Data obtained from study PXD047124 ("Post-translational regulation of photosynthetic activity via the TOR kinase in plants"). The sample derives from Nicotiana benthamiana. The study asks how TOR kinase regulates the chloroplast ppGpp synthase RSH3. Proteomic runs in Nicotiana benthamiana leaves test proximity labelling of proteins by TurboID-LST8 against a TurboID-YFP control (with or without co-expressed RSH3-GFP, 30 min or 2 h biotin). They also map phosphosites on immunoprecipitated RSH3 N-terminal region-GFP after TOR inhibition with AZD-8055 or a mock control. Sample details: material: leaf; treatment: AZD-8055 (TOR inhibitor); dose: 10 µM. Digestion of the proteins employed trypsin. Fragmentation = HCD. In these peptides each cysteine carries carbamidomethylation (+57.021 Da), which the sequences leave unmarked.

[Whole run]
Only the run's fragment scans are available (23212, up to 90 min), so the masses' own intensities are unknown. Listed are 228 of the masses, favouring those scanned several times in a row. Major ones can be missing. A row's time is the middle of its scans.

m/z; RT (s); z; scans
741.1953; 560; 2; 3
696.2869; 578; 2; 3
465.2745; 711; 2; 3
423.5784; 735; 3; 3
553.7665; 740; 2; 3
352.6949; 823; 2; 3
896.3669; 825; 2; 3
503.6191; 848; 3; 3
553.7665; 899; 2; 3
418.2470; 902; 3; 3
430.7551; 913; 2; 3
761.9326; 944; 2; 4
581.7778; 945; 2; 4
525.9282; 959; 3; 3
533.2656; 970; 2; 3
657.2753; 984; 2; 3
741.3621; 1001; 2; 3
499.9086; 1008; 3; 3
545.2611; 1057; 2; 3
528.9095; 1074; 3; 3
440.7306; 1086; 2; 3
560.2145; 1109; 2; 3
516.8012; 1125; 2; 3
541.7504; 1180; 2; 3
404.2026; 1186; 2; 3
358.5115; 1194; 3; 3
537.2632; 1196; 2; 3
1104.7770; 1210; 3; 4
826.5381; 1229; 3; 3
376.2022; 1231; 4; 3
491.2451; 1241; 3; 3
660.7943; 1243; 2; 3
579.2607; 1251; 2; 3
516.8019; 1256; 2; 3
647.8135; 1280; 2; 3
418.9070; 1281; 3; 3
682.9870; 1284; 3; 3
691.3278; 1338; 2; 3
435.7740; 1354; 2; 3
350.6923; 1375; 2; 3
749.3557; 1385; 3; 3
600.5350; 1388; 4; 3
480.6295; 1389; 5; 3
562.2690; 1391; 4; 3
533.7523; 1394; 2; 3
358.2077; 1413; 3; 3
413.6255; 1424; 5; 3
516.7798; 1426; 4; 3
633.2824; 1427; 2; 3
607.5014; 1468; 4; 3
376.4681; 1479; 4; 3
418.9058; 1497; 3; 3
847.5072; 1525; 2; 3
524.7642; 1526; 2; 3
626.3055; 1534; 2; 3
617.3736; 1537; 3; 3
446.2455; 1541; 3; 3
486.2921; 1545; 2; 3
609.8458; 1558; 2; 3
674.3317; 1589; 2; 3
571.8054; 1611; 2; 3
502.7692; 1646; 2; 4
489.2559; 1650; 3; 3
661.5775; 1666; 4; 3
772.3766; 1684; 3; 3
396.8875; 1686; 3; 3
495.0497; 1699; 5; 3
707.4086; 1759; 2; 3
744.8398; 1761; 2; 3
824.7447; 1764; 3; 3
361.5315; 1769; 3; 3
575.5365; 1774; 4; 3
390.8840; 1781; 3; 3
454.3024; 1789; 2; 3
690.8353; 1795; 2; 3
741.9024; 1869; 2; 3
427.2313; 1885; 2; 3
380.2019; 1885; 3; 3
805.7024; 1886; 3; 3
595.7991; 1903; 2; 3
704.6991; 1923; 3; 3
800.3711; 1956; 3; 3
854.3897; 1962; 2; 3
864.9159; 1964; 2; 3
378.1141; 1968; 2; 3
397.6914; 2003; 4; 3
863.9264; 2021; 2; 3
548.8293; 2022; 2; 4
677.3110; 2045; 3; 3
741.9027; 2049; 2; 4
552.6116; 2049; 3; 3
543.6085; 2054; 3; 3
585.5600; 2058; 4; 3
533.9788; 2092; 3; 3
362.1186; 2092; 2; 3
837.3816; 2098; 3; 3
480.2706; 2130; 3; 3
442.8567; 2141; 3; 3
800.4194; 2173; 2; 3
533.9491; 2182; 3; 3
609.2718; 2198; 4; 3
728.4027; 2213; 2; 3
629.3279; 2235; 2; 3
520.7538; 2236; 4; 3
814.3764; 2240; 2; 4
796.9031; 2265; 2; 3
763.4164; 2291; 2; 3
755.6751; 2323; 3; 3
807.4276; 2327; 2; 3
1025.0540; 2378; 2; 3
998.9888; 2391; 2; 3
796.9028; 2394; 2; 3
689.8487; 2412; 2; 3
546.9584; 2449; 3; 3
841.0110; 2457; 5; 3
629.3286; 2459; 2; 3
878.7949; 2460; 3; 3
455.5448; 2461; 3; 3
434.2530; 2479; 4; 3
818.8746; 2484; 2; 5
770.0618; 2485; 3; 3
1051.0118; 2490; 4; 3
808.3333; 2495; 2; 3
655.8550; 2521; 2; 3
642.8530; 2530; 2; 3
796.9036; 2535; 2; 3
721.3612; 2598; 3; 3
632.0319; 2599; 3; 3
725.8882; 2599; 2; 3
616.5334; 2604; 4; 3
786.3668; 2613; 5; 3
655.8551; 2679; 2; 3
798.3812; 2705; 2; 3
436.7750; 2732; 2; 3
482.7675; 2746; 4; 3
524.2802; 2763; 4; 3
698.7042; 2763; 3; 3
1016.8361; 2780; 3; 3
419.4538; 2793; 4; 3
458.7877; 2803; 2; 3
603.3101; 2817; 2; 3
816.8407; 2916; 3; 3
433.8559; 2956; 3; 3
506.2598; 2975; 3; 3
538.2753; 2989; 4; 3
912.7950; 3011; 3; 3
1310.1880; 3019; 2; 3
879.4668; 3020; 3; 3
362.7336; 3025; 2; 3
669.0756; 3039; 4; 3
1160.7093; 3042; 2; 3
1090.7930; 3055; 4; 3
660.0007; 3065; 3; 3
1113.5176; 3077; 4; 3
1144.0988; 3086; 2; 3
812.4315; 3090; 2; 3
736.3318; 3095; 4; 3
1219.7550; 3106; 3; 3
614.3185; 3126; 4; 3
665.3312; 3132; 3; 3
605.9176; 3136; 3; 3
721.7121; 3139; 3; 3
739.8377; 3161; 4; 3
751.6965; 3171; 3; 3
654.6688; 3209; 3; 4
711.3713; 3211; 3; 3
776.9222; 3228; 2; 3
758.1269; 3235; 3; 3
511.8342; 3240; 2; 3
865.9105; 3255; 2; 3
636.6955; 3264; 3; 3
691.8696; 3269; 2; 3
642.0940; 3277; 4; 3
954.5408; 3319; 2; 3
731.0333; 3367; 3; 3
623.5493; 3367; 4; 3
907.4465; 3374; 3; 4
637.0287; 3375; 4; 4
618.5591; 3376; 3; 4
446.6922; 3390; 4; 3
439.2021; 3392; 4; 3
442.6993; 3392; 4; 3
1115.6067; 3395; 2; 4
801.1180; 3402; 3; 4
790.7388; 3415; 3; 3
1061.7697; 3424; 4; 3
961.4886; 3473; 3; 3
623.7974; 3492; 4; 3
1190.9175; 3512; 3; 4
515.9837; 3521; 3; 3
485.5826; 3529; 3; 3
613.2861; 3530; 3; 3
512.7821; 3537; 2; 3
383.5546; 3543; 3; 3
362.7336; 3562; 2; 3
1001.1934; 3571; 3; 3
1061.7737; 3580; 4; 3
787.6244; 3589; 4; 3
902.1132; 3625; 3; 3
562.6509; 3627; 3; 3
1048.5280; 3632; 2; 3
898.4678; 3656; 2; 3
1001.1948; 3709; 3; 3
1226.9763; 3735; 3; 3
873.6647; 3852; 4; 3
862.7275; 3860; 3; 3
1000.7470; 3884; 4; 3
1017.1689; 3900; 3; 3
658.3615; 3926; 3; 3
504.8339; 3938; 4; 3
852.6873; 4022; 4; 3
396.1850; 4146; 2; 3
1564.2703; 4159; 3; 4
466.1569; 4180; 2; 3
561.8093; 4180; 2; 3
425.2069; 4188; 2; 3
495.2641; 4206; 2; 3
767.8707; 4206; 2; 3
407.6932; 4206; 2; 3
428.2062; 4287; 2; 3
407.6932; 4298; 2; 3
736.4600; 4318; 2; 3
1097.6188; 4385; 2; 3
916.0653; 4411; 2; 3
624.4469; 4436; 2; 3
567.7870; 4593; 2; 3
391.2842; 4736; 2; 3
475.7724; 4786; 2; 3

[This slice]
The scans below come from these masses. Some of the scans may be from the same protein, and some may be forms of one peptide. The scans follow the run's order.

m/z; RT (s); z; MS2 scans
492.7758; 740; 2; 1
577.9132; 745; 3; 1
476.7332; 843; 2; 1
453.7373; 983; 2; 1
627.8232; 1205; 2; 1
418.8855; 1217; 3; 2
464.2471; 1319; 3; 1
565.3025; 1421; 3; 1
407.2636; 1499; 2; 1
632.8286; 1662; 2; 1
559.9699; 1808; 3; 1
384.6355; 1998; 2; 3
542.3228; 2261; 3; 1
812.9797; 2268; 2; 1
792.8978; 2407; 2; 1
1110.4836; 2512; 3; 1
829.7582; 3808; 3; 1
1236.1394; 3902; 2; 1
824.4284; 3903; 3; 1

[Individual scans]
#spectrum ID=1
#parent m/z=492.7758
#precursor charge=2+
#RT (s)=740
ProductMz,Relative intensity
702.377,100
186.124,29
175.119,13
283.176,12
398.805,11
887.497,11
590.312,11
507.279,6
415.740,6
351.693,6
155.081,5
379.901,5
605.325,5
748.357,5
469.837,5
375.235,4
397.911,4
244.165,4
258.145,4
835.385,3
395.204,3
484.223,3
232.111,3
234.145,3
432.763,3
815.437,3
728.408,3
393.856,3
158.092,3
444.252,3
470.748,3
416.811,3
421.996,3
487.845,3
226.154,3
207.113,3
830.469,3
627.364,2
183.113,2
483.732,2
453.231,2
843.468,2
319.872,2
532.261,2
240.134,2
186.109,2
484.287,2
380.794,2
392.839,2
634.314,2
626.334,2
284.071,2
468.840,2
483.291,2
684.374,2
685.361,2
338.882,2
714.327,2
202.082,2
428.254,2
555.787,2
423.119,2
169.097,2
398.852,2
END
Best hit: PGKPTELSR, 99%
Protein: Clathrin light chain (LOC104237268, A0A1U7XC68, Nicotiana sylvestris)
Peak labels:
- 175.119: y1
- 375.235: y3
- 605.325: y5
- 702.377: y6
- 351.693: y6^2+
- 830.469: y7
- 415.740: y7^2+
- 887.497: y8
- 444.252: y8^2+
- 155.081: b2
- 283.176: b3
- 158.092: y1-NH3
- 186.124: GK internal
- 226.154: KP internal

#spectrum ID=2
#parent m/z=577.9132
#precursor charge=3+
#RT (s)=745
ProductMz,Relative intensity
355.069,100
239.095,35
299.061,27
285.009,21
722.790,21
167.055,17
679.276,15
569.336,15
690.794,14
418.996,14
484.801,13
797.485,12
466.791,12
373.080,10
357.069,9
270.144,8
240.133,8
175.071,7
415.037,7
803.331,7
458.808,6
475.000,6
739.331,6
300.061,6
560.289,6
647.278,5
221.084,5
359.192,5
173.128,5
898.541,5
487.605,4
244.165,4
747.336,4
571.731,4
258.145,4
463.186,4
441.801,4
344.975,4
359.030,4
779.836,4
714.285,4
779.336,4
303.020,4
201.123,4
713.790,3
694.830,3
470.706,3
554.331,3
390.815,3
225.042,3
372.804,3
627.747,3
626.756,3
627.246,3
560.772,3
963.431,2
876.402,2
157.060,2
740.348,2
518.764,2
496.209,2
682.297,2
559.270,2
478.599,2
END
Best hit: SSLSSQDSHGM(+15.99)YSSSR, 90%
Protein: Heterogeneous nuclear ribonucleoprotein R-like isoform X1 (LOC104231744, A0A1U7X9H0, Nicotiana sylvestris)
Peak labels:
- 803.331: y7
- 470.706: y8^2+
- 571.731: y10^2+
- 679.276: y12^2+
- 722.790: y13^2+
- 779.336: y14^2+
- 175.071: b2
- 876.402: y8-CH4SO
- 963.431: y9-CH4SO
- 626.756: y11-H2O^2+
- 627.246: y11-NH3^2+
- 647.278: y12-CH4SO^2+
- 690.794: y13-CH4SO^2+
- 713.790: y13-H2O^2+
- 714.285: y13-NH3^2+
- 747.336: y14-CH4SO^2+
- 157.060: b2-H2O
- 270.144: b3-H2O
- 627.747: y11-NH3^2+ M+1
- 779.836: y14^2+ M+1

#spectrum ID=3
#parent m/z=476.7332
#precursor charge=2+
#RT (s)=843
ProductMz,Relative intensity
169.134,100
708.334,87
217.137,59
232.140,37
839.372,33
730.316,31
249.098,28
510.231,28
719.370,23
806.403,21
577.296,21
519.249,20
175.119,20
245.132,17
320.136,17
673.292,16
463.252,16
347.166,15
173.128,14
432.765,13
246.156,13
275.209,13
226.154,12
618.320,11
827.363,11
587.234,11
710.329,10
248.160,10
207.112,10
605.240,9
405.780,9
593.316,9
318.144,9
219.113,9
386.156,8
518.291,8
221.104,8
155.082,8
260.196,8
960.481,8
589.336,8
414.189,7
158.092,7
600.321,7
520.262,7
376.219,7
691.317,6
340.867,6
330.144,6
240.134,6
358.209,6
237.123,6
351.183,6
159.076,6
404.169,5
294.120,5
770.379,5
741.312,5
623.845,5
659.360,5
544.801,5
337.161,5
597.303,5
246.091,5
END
Best hit: LMMNSQTK, 99%
Protein: Heterogeneous nuclear ribonucleoprotein R-like isoform X1 (LOC104231744, A0A1U7X9H0, Nicotiana sylvestris)
Peak labels:
- 248.160: y2
- 376.219: y3
- 463.252: y4
- 577.296: y5
- 708.334: y6
- 839.372: y7
- 245.132: b2
- 358.209: y3-H2O
- 691.317: y6-NH3
- 217.137: a2
- 330.144: NSQ internal

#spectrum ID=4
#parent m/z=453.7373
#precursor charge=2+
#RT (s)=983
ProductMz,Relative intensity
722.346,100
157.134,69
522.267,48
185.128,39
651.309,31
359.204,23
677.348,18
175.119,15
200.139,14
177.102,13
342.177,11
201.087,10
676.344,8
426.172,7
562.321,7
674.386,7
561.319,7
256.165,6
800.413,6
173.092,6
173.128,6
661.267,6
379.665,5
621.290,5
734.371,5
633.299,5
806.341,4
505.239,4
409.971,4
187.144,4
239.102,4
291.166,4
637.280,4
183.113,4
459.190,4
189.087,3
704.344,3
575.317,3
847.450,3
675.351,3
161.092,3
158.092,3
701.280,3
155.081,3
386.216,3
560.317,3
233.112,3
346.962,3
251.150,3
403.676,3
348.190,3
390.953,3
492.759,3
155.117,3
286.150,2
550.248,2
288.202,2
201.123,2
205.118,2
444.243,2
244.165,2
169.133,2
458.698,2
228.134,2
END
Best hit: ALAEYPSR, 98%
Protein: Heterogeneous nuclear ribonucleoprotein R-like isoform X1 (LOC104231744, A0A1U7X9H0, Nicotiana sylvestris)
Peak labels:
- 175.119: y1
- 359.204: y3
- 522.267: y4
- 651.309: y5
- 722.346: y6
- 185.128: b2
- 256.165: b3
- 158.092: y1-NH3
- 342.177: y3-NH3
- 505.239: y4-NH3
- 633.299: y5-H2O
- 157.134: a2
- 173.092: AE-CO internal
- 201.087: AE internal

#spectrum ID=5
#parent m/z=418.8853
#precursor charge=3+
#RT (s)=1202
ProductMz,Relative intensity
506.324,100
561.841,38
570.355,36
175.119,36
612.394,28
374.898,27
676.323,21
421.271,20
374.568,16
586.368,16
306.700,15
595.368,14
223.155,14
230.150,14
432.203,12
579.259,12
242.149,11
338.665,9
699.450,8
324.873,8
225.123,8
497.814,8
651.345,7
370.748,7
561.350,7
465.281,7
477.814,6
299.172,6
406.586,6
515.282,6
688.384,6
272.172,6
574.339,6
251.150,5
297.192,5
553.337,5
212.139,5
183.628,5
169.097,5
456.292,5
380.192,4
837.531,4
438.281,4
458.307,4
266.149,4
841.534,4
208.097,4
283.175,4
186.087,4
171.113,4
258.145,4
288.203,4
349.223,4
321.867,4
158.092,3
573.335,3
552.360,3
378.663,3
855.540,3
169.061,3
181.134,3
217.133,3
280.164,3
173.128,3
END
Best hit: KAPPANPFCPR, 99%
Protein: 14 kDa proline-rich protein DC2.15-like (LOC104247008, A0A1U7YPS7, Nicotiana sylvestris)
Peak labels:
- 175.119: y1
- 272.172: y2
- 432.203: y3
- 676.323: y5
- 338.665: y5^2+
- 297.192: b3
- 465.281: b5
- 158.092: y1-NH3
- 280.164: b3-NH3

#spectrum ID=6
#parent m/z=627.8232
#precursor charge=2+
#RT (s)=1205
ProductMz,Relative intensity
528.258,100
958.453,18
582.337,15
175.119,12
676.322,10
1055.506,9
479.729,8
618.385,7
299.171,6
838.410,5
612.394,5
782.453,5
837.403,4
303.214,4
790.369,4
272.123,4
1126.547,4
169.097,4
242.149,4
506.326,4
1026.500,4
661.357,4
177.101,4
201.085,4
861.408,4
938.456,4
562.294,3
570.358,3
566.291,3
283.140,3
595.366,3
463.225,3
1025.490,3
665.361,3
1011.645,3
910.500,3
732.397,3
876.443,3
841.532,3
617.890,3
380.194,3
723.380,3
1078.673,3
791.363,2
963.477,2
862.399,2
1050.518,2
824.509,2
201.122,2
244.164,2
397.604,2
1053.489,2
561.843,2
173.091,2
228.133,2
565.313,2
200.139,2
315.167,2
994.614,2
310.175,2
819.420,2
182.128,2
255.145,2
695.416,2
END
Best hit: KAPPANPFCPR, 99%
Protein: 14 kDa proline-rich protein DC2.15-like (LOC104247008, A0A1U7YPS7, Nicotiana sylvestris)
Peak labels:
- 175.119: y1
- 676.322: y5
- 790.369: y6
- 861.408: y7
- 958.453: y8
- 479.729: y8^2+
- 1055.506: y9
- 528.258: y9^2+
- 1126.547: y10
- 200.139: b2
- 255.145: y2-NH3
- 182.128: b2-H2O
- 562.294: b6-NH3
- 169.097: AP internal
- 283.140: PAN internal
- 380.194: PPAN internal

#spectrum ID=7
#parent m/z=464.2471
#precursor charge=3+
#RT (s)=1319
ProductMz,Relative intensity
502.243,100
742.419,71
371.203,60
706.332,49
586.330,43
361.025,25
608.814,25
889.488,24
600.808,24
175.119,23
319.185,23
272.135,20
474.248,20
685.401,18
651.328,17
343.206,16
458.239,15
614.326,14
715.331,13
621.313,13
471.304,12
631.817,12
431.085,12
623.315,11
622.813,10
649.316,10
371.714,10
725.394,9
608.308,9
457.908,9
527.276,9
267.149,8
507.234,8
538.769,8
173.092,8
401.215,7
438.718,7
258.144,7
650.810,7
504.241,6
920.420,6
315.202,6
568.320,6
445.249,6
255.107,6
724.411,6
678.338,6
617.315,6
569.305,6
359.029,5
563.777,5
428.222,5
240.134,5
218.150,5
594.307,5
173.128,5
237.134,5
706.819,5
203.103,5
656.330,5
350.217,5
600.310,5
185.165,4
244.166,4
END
Best hit: RDVMFGVDRPAK, 99%
Protein: Heterogeneous nuclear ribonucleoprotein R-like isoform X1 (LOC104231744, A0A1U7X9H0, Nicotiana sylvestris)
Peak labels:
- 218.150: y2
- 315.202: y3
- 471.304: y4
- 586.330: y5
- 685.401: y6
- 343.206: y6^2+
- 742.419: y7
- 371.714: y7^2+
- 889.488: y8
- 445.249: y8^2+
- 272.135: b2
- 371.203: b3
- 502.243: b4
- 649.316: b5
- 706.332: b6
- 920.420: b8
- 538.769: b9^2+
- 622.813: b11^2+
- 568.320: y5-H2O
- 569.305: y5-NH3
- 724.411: y7-H2O
- 725.394: y7-NH3
- 608.814: y11-H2O^2+
- 255.107: b2-NH3
- 474.248: a4
- 621.313: a5
- 678.338: a6
- 458.239: parent-H2O^3+
- 428.222: GVDR internal
- 623.315: b11^2+ M+1

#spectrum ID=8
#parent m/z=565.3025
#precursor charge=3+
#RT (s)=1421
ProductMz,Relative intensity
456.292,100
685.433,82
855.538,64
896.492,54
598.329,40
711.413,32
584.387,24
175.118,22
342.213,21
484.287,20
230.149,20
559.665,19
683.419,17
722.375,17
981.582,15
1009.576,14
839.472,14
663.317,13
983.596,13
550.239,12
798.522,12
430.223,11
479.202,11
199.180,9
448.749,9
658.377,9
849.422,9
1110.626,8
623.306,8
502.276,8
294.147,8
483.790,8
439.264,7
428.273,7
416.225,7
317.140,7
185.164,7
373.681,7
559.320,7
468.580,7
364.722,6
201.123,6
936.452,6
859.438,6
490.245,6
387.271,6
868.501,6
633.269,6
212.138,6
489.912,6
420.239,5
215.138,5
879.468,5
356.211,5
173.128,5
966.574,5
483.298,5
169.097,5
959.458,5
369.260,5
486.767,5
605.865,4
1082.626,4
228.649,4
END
Best hit: LLHEATGHIVTVEM(+15.99)K, 90%
Protein: Small nuclear ribonucleoprotein Sm D3 (LOC104215804, A0A1U7VCC2, Nicotiana sylvestris)
Peak labels:
- 294.147: y2
- 623.306: y5
- 489.912: y13^3+
- 722.375: b7
- 859.438: b8
- 430.223: b8^2+
- 486.767: b9^2+
- 230.149: y2-CH4SO
- 658.377: y6-CH4SO
- 199.180: a2
- 490.245: y13^3+ M+1
Likely also present: VLRDNIQGITKPAIR, 3+, precursor 565.34. Ions: y1 175.118, b3 369.260, y4 456.292, b4 484.287, y5 584.387, b5 598.329, y6 685.433, b6 711.413, b7 839.472, y8 855.538, b8 896.492, y9 983.596, b9 1009.576, b10 1110.626

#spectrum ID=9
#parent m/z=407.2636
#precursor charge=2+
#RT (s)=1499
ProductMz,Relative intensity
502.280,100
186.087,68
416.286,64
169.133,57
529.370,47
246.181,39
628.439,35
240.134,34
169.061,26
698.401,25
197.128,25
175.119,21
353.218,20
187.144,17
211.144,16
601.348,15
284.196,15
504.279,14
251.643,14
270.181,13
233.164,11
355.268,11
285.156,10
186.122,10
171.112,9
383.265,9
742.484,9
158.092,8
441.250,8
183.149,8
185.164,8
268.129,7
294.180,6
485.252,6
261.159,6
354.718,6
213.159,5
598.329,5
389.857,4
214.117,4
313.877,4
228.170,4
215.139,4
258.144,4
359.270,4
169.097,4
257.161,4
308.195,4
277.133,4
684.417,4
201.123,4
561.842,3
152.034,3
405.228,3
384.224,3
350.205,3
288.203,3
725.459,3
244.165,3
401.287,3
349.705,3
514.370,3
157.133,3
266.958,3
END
Best hit: ANVLGIVK, 99%
Protein: 14 kDa proline-rich protein DC2.15-like (LOC104247008, A0A1U7YPS7, Nicotiana sylvestris)
Peak labels:
- 246.181: y2
- 416.286: y4
- 529.370: y5
- 628.439: y6
- 742.484: y7
- 186.087: b2
- 285.156: b3
- 228.170: y2-H2O
- 725.459: y7-NH3
- 169.061: b2-NH3
- 268.129: b3-NH3
- 158.092: a2
- 257.161: a3
- 270.181: VLG internal
- 284.196: LGI internal
- 383.265: VLGI internal
- 384.224: NVLG internal

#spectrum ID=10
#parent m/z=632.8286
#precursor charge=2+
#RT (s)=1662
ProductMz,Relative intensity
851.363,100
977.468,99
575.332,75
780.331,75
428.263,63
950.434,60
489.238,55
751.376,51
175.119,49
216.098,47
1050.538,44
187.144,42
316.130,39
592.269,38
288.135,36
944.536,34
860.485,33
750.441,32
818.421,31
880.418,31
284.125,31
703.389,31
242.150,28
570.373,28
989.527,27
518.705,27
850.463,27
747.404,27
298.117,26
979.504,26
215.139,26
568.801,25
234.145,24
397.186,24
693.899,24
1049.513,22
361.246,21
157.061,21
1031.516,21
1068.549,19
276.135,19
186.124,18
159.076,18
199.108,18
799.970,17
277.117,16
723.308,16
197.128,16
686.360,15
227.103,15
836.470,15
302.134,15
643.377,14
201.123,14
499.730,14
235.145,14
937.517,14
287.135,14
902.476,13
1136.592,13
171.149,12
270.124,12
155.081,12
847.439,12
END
Best hit: GAFELIRDESK, 90%
Protein: Uncharacterized protein LOC107832409 isoform X1 (LOC107832409, A0AC58TA63, Nicotiana tabacum)
Peak labels:
- 234.145: y2
- 747.404: y6
- 860.485: y7
- 989.527: y8
- 1136.592: y9
- 568.801: y9^2+
- 276.135: b3
- 902.476: b8
- 1031.516: b9

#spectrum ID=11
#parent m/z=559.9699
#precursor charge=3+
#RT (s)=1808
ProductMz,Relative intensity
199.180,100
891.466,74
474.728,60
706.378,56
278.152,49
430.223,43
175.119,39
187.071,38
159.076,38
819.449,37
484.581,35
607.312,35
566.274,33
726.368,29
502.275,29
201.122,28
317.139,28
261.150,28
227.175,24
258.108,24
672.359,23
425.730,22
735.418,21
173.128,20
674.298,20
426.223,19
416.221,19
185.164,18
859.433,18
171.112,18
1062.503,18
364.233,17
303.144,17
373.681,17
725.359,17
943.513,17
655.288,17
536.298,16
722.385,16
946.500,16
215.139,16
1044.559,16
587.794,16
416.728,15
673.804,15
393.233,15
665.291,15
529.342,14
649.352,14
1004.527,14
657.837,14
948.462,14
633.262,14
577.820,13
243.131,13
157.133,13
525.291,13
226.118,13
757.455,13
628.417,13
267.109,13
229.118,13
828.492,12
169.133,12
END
Compared with scan 8, this peptide measures about 16.00 Da lighter. Shared peaks include that scan's b7, b8 and b8^2+. Shifted by that mass, divided by the ion's charge: scan 8's y2 to 278.152, y5 to 607.312, y13^3+ to 484.581.
Best hit: LLHEATGHIVTVEMK, 99%
Protein: Small nuclear ribonucleoprotein Sm D3 (LOC104215804, A0A1U7VCC2, Nicotiana sylvestris)
Peak labels:
- 278.152: y2
- 607.312: y5
- 706.378: y6
- 657.837: y12^2+
- 726.368: y13^2+
- 484.581: y13^3+
- 227.175: b2
- 364.233: b3
- 722.385: b7
- 859.433: b8
- 430.223: b8^2+
- 536.298: b10^2+
- 577.820: b11-H2O^2+
- 199.180: a2

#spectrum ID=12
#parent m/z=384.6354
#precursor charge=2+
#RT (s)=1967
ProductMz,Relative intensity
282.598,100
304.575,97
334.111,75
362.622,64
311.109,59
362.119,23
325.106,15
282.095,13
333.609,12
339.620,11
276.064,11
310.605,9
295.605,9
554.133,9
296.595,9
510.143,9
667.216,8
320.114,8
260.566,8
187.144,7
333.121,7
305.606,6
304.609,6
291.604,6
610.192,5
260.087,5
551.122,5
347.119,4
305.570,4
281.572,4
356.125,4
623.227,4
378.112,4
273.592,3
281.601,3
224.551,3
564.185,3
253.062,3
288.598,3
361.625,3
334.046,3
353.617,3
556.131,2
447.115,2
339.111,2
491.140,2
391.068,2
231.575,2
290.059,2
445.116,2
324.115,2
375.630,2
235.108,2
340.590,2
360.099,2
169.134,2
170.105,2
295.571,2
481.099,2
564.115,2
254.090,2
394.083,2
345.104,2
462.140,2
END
Best hit: unassigned

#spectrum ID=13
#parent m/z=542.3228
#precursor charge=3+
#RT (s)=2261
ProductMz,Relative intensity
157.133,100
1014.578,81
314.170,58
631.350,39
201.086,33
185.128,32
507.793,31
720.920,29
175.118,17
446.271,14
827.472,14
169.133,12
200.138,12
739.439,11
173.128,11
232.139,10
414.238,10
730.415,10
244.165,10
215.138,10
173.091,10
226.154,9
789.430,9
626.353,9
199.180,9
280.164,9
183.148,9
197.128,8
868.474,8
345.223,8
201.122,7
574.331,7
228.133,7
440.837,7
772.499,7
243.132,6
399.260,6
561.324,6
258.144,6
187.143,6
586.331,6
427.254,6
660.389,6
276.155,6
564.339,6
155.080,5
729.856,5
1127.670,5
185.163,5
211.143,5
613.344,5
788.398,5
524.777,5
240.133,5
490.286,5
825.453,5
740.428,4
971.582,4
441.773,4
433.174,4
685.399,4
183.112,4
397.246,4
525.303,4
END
Best hit: AIAELIPKEVATIEK, 99%
Protein: Clathrin light chain (LOC104237268, A0A1U7XC68, Nicotiana sylvestris)
Peak labels:
- 276.155: y2
- 490.286: y4
- 561.324: y5
- 660.389: y6
- 789.430: y7
- 1014.578: y9
- 507.793: y9^2+
- 1127.670: y10
- 564.339: y10^2+
- 685.399: y12^2+
- 720.920: y13^2+
- 185.128: b2
- 258.144: y2-H2O
- 157.133: a2
- 314.170: IAE internal
- 427.254: IAEL internal
- 525.303: PKEVA internal
- 626.353: PKEVAT internal

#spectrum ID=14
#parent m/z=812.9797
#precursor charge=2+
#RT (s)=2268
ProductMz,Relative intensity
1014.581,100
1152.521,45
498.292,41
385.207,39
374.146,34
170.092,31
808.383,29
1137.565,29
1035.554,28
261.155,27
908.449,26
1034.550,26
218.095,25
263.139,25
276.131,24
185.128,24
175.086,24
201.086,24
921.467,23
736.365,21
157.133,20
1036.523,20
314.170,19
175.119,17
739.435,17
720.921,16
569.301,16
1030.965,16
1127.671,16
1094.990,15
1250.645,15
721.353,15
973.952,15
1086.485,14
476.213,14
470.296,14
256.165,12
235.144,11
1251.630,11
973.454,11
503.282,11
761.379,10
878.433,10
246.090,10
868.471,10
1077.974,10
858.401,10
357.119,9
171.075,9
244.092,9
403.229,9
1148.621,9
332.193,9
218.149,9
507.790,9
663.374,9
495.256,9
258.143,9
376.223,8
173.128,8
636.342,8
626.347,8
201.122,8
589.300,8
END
The same neutral mass as scan 13, in a different charge state and at about the same time. The peaks in common include that scan's b2, y9, y9^2+, y10 and y13^2+.
Best hit: AIAELIPKEVATIEK, 90%
Protein: Clathrin light chain (LOC104237268, A0A1U7XC68, Nicotiana sylvestris)
Peak labels:
- 1014.581: y9
- 507.790: y9^2+
- 1127.671: y10
- 720.921: y13^2+
- 185.128: b2
- 256.165: b3
- 385.207: b4
- 498.292: b5
- 258.143: y2-H2O
- 157.133: a2
- 470.296: a5
- 314.170: IAE internal
- 626.347: PKEVAT internal

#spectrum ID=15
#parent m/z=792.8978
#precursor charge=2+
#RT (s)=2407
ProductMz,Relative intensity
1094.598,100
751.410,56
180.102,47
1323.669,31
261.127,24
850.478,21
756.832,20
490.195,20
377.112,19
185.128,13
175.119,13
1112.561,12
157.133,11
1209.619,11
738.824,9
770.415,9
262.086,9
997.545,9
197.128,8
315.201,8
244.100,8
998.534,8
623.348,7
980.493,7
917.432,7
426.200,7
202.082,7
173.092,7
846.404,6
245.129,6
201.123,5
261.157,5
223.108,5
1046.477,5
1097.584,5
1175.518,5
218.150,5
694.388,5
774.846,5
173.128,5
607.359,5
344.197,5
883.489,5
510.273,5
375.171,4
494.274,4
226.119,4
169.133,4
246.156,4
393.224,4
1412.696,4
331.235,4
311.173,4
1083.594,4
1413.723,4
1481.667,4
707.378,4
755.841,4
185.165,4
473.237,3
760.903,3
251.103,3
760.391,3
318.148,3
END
Best hit: TASNVNDIFYEIAK, 90%
Protein: Ras-related protein RABF2a-like (LOC107770679, A0A1S3Y064, Nicotiana tabacum)
Peak labels:
- 218.150: y2
- 331.235: y3
- 623.348: y5
- 770.415: y6
- 883.489: y7
- 998.534: y8
- 1112.561: y9
- 1412.696: y12
- 173.092: b2
- 473.237: b5
- 201.123: y2-NH3
- 980.493: y8-H2O

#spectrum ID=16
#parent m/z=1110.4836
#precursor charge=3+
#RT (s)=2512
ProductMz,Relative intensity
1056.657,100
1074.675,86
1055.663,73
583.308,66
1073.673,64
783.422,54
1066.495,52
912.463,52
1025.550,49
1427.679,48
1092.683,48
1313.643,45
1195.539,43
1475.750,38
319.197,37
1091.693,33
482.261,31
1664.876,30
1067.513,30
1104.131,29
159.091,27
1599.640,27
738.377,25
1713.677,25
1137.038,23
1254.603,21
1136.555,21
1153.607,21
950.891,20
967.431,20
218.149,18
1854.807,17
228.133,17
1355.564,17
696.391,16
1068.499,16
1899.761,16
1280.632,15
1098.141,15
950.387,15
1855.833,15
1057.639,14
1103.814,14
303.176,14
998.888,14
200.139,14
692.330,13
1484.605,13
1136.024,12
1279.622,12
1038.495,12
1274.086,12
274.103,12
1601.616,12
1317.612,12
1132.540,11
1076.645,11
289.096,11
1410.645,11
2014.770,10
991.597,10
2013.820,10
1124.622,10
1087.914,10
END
Best hit: SGEVYRGSMVECEDNWNCQLESITYTAK isolated at M+3, 95%
Protein: Small nuclear ribonucleoprotein Sm D3 (LOC104215804, A0A1U7VCC2, Nicotiana sylvestris)
Peak labels:
- 218.149: y2
- 319.197: y3
- 482.261: y4
- 583.308: y5
- 696.391: y6
- 783.422: y7
- 912.463: y8
- 1025.550: y9
- 1153.607: y10
- 1313.643: y11
- 1427.679: y12
- 274.103: b3
- 692.330: b6
- 967.431: b9
- 1066.495: b10
- 1195.539: b11
- 1355.564: b12
- 1484.605: b13
- 1599.640: b14
- 1713.677: b15
- 1899.761: b16
- 950.387: b16^2+
- 2013.820: b17
- 200.139: y2-H2O
- 1410.645: y12-NH3
- 998.888: b17-NH3^2+
- 1038.495: a10
- 1103.814: parent-NH3^3+
- 289.096: CQ internal
- 159.091: imm W
- 950.891: b16^2+ M+1

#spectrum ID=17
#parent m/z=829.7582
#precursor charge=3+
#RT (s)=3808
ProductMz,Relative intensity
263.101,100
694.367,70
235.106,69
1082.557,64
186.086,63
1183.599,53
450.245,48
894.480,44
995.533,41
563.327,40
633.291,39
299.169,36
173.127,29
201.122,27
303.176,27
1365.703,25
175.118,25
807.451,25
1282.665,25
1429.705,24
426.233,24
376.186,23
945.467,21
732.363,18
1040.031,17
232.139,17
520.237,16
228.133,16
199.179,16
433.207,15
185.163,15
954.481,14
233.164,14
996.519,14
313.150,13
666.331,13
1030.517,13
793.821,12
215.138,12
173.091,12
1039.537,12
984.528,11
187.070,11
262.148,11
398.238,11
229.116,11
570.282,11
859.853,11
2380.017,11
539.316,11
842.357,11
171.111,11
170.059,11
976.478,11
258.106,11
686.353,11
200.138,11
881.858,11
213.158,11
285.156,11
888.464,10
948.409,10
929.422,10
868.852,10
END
Best hit: DFIGSPTNLIM(+15.99)VTSTSLMLFAGR, 99%
Protein: Photosystem I reaction center subunit psaK, chloroplastic (LOC104235699, A0A1U7XDS8, Nicotiana sylvestris)
Peak labels:
- 175.118: y1
- 232.139: y2
- 303.176: y3
- 450.245: y4
- 563.327: y5
- 694.367: y6
- 807.451: y7
- 894.480: y8
- 995.533: y9
- 1082.557: y10
- 1183.599: y11
- 1282.665: y12
- 1429.705: y13
- 984.528: y18^2+
- 263.101: b2
- 376.186: b3
- 433.207: b4
- 520.237: b5
- 945.467: b9
- 1365.703: y13-CH4SO
- 235.106: a2
- 171.111: IG internal
- 173.127: VT-CO internal
- 200.138: NL-CO internal
- 201.122: VT internal
- 228.133: NL internal
- 313.150: PTN internal
- 426.233: PTNL internal
- 539.316: PTNLI internal
- 686.353: PTNLIM(+15.99) internal

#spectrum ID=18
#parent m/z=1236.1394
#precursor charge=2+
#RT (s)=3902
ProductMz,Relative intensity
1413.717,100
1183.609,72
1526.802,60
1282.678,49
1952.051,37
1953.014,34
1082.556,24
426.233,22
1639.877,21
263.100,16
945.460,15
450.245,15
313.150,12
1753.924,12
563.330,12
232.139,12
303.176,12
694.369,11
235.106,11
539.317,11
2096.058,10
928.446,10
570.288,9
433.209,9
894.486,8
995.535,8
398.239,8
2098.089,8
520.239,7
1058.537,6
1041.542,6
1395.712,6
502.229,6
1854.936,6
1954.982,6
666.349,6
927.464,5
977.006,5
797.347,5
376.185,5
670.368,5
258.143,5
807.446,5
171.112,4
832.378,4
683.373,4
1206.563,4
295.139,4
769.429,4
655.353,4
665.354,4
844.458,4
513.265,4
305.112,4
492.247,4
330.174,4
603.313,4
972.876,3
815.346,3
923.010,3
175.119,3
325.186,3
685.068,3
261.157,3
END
Compared with scan 17, this peptide measures about 15.99 Da lighter. Recurring here: that scan's y5, y6, y7, y8, y9, y10, y11 and y12. Shifted by that mass: that scan's y13 to 1413.717.
Best hit: DFIGSPTNLIMVTSTSLMLFAGR, 99%
Protein: Photosystem I reaction center subunit psaK, chloroplastic (LOC104235699, A0A1U7XDS8, Nicotiana sylvestris)
Peak labels:
- 175.119: y1
- 232.139: y2
- 303.176: y3
- 450.245: y4
- 563.330: y5
- 694.369: y6
- 807.446: y7
- 894.486: y8
- 995.535: y9
- 1082.556: y10
- 1183.609: y11
- 1282.678: y12
- 1413.717: y13
- 1526.802: y14
- 1639.877: y15
- 1753.924: y16
- 1952.051: y18
- 2096.058: y20
- 263.100: b2
- 376.185: b3
- 433.209: b4
- 520.239: b5
- 832.378: b8
- 945.460: b9
- 1058.537: b10
- 1395.712: y13-H2O
- 502.229: b5-H2O
- 815.346: b8-NH3
- 927.464: b9-H2O
- 928.446: b9-NH3
- 1041.542: b10-NH3
- 235.106: a2
- 492.247: a5
- 171.112: IG internal
- 258.143: IGS internal
- 261.157: FI internal
- 295.139: PTN-H2O internal
- 313.150: PTN internal
- 426.233: PTNL internal
- 539.317: PTNLI internal

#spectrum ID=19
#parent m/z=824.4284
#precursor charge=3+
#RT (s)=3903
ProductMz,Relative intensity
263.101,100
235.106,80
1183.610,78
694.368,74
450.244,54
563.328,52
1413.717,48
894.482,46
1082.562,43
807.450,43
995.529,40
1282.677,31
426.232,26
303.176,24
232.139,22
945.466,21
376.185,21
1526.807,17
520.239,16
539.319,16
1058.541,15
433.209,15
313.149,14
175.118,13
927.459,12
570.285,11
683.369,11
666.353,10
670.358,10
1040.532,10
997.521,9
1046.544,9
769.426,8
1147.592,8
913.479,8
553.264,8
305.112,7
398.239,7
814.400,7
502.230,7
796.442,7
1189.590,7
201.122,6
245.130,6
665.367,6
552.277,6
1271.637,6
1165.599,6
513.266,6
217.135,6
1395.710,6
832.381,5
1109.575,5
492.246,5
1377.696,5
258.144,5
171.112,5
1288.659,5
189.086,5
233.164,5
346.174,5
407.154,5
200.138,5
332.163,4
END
Same neutral mass as scan 18, at another charge and at about the same time. Recurring here: scan 18's y7, y8, y9, y10, y11, y12, y13 and y14.
Best hit: DFIGSPTNLIMVTSTSLMLFAGR, 99%
Protein: Photosystem I reaction center subunit psaK, chloroplastic (LOC104235699, A0A1U7XDS8, Nicotiana sylvestris)
Peak labels:
- 175.118: y1
- 232.139: y2
- 303.176: y3
- 450.244: y4
- 563.328: y5
- 694.368: y6
- 807.450: y7
- 894.482: y8
- 995.529: y9
- 1082.562: y10
- 1183.610: y11
- 1282.677: y12
- 1413.717: y13
- 1526.807: y14
- 263.101: b2
- 376.185: b3
- 433.209: b4
- 520.239: b5
- 832.381: b8
- 945.466: b9
- 1058.541: b10
- 1189.590: b11
- 1288.659: b12
- 1165.599: y11-H2O
- 1395.710: y13-H2O
- 502.230: b5-H2O
- 927.459: b9-H2O
- 1040.532: b10-H2O
- 1271.637: b12-NH3
- 235.106: a2
- 492.246: a5
- 171.112: IG internal
- 189.086: TS internal
- 201.122: VT internal
- 217.135: IM-CO internal
- 245.130: IM internal
- 258.144: IGS internal
- 313.149: PTN internal
- 332.163: MVT internal
- 426.232: PTNL internal
- 539.319: PTNLI internal
- 670.358: PTNLIM internal

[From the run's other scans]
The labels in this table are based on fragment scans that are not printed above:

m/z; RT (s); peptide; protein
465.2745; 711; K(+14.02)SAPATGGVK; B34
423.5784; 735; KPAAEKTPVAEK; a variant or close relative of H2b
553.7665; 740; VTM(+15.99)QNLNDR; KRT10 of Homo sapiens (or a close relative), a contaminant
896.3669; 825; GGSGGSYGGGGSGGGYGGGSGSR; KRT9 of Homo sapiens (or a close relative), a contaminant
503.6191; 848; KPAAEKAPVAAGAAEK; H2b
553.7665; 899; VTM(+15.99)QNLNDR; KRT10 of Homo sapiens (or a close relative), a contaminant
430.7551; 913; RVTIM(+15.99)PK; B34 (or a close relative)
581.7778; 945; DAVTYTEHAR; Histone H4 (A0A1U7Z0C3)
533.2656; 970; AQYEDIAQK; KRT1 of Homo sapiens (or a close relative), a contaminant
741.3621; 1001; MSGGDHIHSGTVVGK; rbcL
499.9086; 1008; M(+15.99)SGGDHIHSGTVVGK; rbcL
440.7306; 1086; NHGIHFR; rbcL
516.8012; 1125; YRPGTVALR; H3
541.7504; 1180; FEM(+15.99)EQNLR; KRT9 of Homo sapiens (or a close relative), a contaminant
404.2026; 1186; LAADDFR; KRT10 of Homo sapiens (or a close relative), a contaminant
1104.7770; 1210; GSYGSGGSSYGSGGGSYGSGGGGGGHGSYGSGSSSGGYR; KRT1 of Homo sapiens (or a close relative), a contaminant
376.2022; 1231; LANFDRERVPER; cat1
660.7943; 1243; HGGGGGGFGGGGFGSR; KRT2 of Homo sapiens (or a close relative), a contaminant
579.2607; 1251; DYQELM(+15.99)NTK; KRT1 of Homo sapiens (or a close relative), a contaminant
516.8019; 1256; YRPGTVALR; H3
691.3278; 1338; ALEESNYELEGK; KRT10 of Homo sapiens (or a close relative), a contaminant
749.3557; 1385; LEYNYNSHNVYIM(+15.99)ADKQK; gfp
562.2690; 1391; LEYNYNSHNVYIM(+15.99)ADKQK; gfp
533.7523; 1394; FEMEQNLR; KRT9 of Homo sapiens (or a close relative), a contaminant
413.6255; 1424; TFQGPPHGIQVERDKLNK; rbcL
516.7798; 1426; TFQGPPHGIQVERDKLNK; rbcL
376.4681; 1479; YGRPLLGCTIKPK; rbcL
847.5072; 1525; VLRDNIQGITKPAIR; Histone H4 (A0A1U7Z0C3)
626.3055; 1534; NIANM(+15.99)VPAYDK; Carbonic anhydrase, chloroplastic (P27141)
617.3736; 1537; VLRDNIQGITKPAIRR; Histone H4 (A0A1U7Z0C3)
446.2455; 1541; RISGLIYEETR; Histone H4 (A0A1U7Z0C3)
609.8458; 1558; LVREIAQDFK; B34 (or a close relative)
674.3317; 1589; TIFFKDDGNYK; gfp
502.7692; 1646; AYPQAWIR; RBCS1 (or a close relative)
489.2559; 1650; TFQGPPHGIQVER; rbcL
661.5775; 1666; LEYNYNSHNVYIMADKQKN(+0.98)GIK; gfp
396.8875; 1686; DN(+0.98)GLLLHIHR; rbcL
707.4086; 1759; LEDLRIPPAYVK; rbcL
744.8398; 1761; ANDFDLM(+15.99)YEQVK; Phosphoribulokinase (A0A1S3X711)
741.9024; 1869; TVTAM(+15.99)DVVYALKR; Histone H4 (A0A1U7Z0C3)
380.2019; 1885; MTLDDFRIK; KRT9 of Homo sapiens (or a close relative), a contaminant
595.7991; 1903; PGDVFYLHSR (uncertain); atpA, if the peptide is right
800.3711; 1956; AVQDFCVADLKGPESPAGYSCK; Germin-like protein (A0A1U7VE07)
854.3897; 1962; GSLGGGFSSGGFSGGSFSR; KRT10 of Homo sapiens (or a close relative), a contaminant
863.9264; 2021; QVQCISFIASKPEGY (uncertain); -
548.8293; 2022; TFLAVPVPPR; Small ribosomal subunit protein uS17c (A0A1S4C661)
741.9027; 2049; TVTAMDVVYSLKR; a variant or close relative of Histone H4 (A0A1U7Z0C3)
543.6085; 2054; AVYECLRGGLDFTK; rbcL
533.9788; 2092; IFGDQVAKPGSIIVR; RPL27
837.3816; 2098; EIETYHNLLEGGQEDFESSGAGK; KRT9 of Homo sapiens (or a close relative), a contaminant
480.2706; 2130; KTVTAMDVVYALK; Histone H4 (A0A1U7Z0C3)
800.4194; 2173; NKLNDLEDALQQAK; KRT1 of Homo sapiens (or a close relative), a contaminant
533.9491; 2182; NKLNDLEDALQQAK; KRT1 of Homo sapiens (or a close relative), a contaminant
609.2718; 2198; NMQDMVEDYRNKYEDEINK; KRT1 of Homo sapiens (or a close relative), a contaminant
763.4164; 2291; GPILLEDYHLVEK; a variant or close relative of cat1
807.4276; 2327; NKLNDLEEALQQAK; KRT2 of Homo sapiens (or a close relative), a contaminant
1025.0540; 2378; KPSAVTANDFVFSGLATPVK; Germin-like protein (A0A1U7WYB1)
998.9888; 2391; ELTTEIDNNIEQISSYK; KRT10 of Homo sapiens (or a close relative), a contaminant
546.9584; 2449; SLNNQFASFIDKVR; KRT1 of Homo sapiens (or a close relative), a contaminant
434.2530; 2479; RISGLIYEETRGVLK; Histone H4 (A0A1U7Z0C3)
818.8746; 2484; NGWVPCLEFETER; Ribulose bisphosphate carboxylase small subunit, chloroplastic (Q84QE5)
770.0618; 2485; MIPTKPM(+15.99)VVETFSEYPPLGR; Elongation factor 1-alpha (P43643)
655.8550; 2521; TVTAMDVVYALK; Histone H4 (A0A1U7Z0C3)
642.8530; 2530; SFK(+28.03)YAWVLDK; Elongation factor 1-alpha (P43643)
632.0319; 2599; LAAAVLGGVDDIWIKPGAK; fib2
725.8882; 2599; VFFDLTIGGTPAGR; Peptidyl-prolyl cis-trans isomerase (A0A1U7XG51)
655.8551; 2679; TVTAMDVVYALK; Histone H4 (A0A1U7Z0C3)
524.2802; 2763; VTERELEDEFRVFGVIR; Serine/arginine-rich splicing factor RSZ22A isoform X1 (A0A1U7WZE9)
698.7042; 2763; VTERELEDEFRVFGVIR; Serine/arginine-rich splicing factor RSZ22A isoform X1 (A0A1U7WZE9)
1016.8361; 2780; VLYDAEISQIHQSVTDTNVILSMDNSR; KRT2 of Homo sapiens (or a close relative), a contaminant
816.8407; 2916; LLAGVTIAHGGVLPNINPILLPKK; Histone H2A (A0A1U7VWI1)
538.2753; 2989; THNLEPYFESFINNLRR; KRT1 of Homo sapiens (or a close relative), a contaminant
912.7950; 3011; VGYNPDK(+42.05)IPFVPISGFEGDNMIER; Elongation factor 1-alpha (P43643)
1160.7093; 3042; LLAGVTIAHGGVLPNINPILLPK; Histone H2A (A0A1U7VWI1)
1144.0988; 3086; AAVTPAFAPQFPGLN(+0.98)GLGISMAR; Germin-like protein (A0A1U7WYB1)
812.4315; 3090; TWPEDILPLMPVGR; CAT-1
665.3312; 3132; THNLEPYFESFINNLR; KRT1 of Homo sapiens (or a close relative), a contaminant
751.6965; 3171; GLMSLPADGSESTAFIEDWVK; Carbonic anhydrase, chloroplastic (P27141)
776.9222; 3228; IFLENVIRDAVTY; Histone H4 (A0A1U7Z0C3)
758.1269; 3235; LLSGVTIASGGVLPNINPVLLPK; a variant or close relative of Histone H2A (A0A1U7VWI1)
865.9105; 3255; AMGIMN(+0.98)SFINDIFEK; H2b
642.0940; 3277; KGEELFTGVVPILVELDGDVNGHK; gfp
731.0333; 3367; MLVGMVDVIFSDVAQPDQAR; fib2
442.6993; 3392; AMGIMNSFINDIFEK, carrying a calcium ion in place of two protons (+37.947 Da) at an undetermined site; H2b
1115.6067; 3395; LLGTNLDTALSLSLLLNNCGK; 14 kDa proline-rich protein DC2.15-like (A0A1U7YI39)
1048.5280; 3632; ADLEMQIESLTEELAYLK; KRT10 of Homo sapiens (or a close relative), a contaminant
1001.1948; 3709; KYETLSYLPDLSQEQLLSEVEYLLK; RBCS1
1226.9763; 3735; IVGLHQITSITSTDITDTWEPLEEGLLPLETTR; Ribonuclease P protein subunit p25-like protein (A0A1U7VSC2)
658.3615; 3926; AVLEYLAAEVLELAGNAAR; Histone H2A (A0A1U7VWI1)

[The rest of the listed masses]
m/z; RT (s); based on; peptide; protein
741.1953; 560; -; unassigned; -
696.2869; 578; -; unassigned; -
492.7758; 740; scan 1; PGKPTELSR; Clathrin light chain (A0A1U7XC68)
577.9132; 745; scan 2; SSLSSQDSHGM(+15.99)YSSSR; Heterogeneous nuclear ribonucleoprotein R-like isoform X1 (A0A1U7X9H0)
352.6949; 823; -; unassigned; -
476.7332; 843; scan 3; LMMNSQTK; Heterogeneous nuclear ribonucleoprotein R-like isoform X1 (A0A1U7X9H0)
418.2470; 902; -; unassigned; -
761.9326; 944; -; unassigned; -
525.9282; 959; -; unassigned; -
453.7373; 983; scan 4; ALAEYPSR; Heterogeneous nuclear ribonucleoprotein R-like isoform X1 (A0A1U7X9H0)
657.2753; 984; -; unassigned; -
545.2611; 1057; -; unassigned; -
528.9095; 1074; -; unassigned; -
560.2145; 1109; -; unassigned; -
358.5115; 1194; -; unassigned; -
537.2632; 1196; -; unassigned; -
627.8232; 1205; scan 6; KAPPANPFCPR; 14 kDa proline-rich protein DC2.15-like (A0A1U7YPS7)
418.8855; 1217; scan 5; KAPPANPFCPR; 14 kDa proline-rich protein DC2.15-like (A0A1U7YPS7)
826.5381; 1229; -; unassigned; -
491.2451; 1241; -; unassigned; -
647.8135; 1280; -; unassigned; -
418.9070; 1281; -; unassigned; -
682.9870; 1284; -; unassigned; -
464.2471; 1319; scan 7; RDVMFGVDRPAK; Heterogeneous nuclear ribonucleoprotein R-like isoform X1 (A0A1U7X9H0)
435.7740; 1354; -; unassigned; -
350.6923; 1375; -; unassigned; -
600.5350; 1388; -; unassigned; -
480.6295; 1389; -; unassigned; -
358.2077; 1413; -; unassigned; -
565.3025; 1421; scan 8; LLHEATGHIVTVEM(+15.99)K; Small nuclear ribonucleoprotein Sm D3 (A0A1U7VCC2)
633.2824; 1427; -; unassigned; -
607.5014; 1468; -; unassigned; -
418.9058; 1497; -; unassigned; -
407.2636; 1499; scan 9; ANVLGIVK; 14 kDa proline-rich protein DC2.15-like (A0A1U7YPS7)
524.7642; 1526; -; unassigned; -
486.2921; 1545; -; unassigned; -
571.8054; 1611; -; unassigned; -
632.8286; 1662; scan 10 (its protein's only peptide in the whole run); GAFELIRDESK; Uncharacterized protein LOC107832409 isoform X1 (A0AC58TA63) (rests on one peptide)
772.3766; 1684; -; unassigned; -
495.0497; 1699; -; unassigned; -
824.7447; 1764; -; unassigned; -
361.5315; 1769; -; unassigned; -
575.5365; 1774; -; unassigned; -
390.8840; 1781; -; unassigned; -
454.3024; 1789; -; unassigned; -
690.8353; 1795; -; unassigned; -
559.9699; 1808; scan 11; LLHEATGHIVTVEMK; Small nuclear ribonucleoprotein Sm D3 (A0A1U7VCC2)
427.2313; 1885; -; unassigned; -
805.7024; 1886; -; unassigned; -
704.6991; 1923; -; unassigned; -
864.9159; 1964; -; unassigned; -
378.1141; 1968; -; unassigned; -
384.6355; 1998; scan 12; unassigned; -
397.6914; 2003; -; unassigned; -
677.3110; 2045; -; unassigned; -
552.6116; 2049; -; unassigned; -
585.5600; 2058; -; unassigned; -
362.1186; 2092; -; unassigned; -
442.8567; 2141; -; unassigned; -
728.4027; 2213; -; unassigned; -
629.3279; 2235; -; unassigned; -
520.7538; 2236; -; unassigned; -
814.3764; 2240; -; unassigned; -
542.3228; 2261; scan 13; AIAELIPKEVATIEK; Clathrin light chain (A0A1U7XC68)
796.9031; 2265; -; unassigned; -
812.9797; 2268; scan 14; AIAELIPKEVATIEK; Clathrin light chain (A0A1U7XC68)
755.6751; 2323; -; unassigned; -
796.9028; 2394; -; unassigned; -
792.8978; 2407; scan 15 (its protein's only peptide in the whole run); TASNVNDIFYEIAK; Ras-related protein RABF2a-like (A0A1S3Y064) (rests on one peptide)
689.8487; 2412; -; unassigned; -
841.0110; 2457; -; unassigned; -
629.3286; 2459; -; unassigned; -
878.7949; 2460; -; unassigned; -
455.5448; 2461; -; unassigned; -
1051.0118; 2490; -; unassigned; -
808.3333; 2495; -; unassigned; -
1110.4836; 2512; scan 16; SGEVYRGSMVECEDNWNCQLESITYTAK isolated at M+3; Small nuclear ribonucleoprotein Sm D3 (A0A1U7VCC2)
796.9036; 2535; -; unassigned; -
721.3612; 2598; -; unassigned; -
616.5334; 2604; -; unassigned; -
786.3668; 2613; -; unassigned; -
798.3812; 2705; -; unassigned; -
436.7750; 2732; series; likely a PEG-type polymer or detergent, one of a series with steps of C2H4O; -
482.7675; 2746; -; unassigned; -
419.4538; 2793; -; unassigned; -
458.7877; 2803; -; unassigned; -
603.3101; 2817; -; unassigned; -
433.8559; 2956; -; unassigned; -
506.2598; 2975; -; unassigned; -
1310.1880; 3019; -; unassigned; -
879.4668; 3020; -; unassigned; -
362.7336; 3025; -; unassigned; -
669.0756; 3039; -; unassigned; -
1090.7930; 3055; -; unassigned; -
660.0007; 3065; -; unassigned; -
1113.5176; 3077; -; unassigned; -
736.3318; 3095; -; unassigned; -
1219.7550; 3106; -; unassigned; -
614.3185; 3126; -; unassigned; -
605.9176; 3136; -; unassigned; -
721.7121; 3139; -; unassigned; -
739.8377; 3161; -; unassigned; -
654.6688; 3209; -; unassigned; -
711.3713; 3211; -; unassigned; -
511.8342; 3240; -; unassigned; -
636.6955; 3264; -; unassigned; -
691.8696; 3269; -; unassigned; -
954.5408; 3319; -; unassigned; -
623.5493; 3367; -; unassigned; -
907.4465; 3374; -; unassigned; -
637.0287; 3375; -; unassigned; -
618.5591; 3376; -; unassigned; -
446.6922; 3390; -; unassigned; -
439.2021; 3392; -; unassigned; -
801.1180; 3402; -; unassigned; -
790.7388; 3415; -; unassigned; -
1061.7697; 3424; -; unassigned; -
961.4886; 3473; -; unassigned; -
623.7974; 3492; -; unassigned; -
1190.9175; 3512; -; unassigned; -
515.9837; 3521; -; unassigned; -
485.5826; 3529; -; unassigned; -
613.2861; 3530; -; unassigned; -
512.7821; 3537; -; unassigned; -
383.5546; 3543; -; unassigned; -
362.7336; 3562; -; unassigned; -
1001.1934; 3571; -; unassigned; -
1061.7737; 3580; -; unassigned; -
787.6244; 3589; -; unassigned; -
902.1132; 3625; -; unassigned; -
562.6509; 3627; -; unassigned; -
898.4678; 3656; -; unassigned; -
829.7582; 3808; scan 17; DFIGSPTNLIM(+15.99)VTSTSLMLFAGR; Photosystem I reaction center subunit psaK, chloroplastic (A0A1U7XDS8)
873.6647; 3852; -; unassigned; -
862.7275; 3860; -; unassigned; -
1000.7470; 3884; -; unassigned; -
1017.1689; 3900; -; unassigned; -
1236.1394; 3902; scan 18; DFIGSPTNLIMVTSTSLMLFAGR; Photosystem I reaction center subunit psaK, chloroplastic (A0A1U7XDS8)
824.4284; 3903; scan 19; DFIGSPTNLIMVTSTSLMLFAGR; Photosystem I reaction center subunit psaK, chloroplastic (A0A1U7XDS8)
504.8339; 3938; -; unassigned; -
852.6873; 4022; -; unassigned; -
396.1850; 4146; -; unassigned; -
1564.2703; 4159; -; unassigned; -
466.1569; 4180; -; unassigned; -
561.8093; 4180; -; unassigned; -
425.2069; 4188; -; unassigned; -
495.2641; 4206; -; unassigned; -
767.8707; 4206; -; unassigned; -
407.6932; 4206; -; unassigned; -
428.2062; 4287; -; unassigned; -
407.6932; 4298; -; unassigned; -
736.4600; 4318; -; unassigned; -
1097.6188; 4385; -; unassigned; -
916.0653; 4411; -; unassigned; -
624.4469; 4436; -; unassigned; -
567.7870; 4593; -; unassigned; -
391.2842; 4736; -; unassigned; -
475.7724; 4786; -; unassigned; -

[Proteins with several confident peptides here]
- Scans 1, 13 and 14: 2 peptides of Clathrin light chain (LOC104237268, A0A1U7XC68, Nicotiana sylvestris). These scans cover residues 199-213 and 234-242 of its 321 residues.
- Scans 2, 3, 4 and 7: 4 peptides of Heterogeneous nuclear ribonucleoprotein R-like isoform X1 (LOC104231744, A0A1U7X9H0, Nicotiana sylvestris). These scans cover residues 239-246, 355-366, 583-590 and 714-729 of its 788 residues.
- Scans 5, 6 and 9: 2 peptides of 14 kDa proline-rich protein DC2.15-like (LOC104247008, A0A1U7YPS7, Nicotiana sylvestris). These scans cover residues 38-48 and 97-104 of its 129 residues.
- Scans 8, 11 and 16: 2 peptides of Small nuclear ribonucleoprotein Sm D3 (LOC104215804, A0A1U7VCC2, Nicotiana sylvestris). These scans cover residues 11-53 of its 133 residues.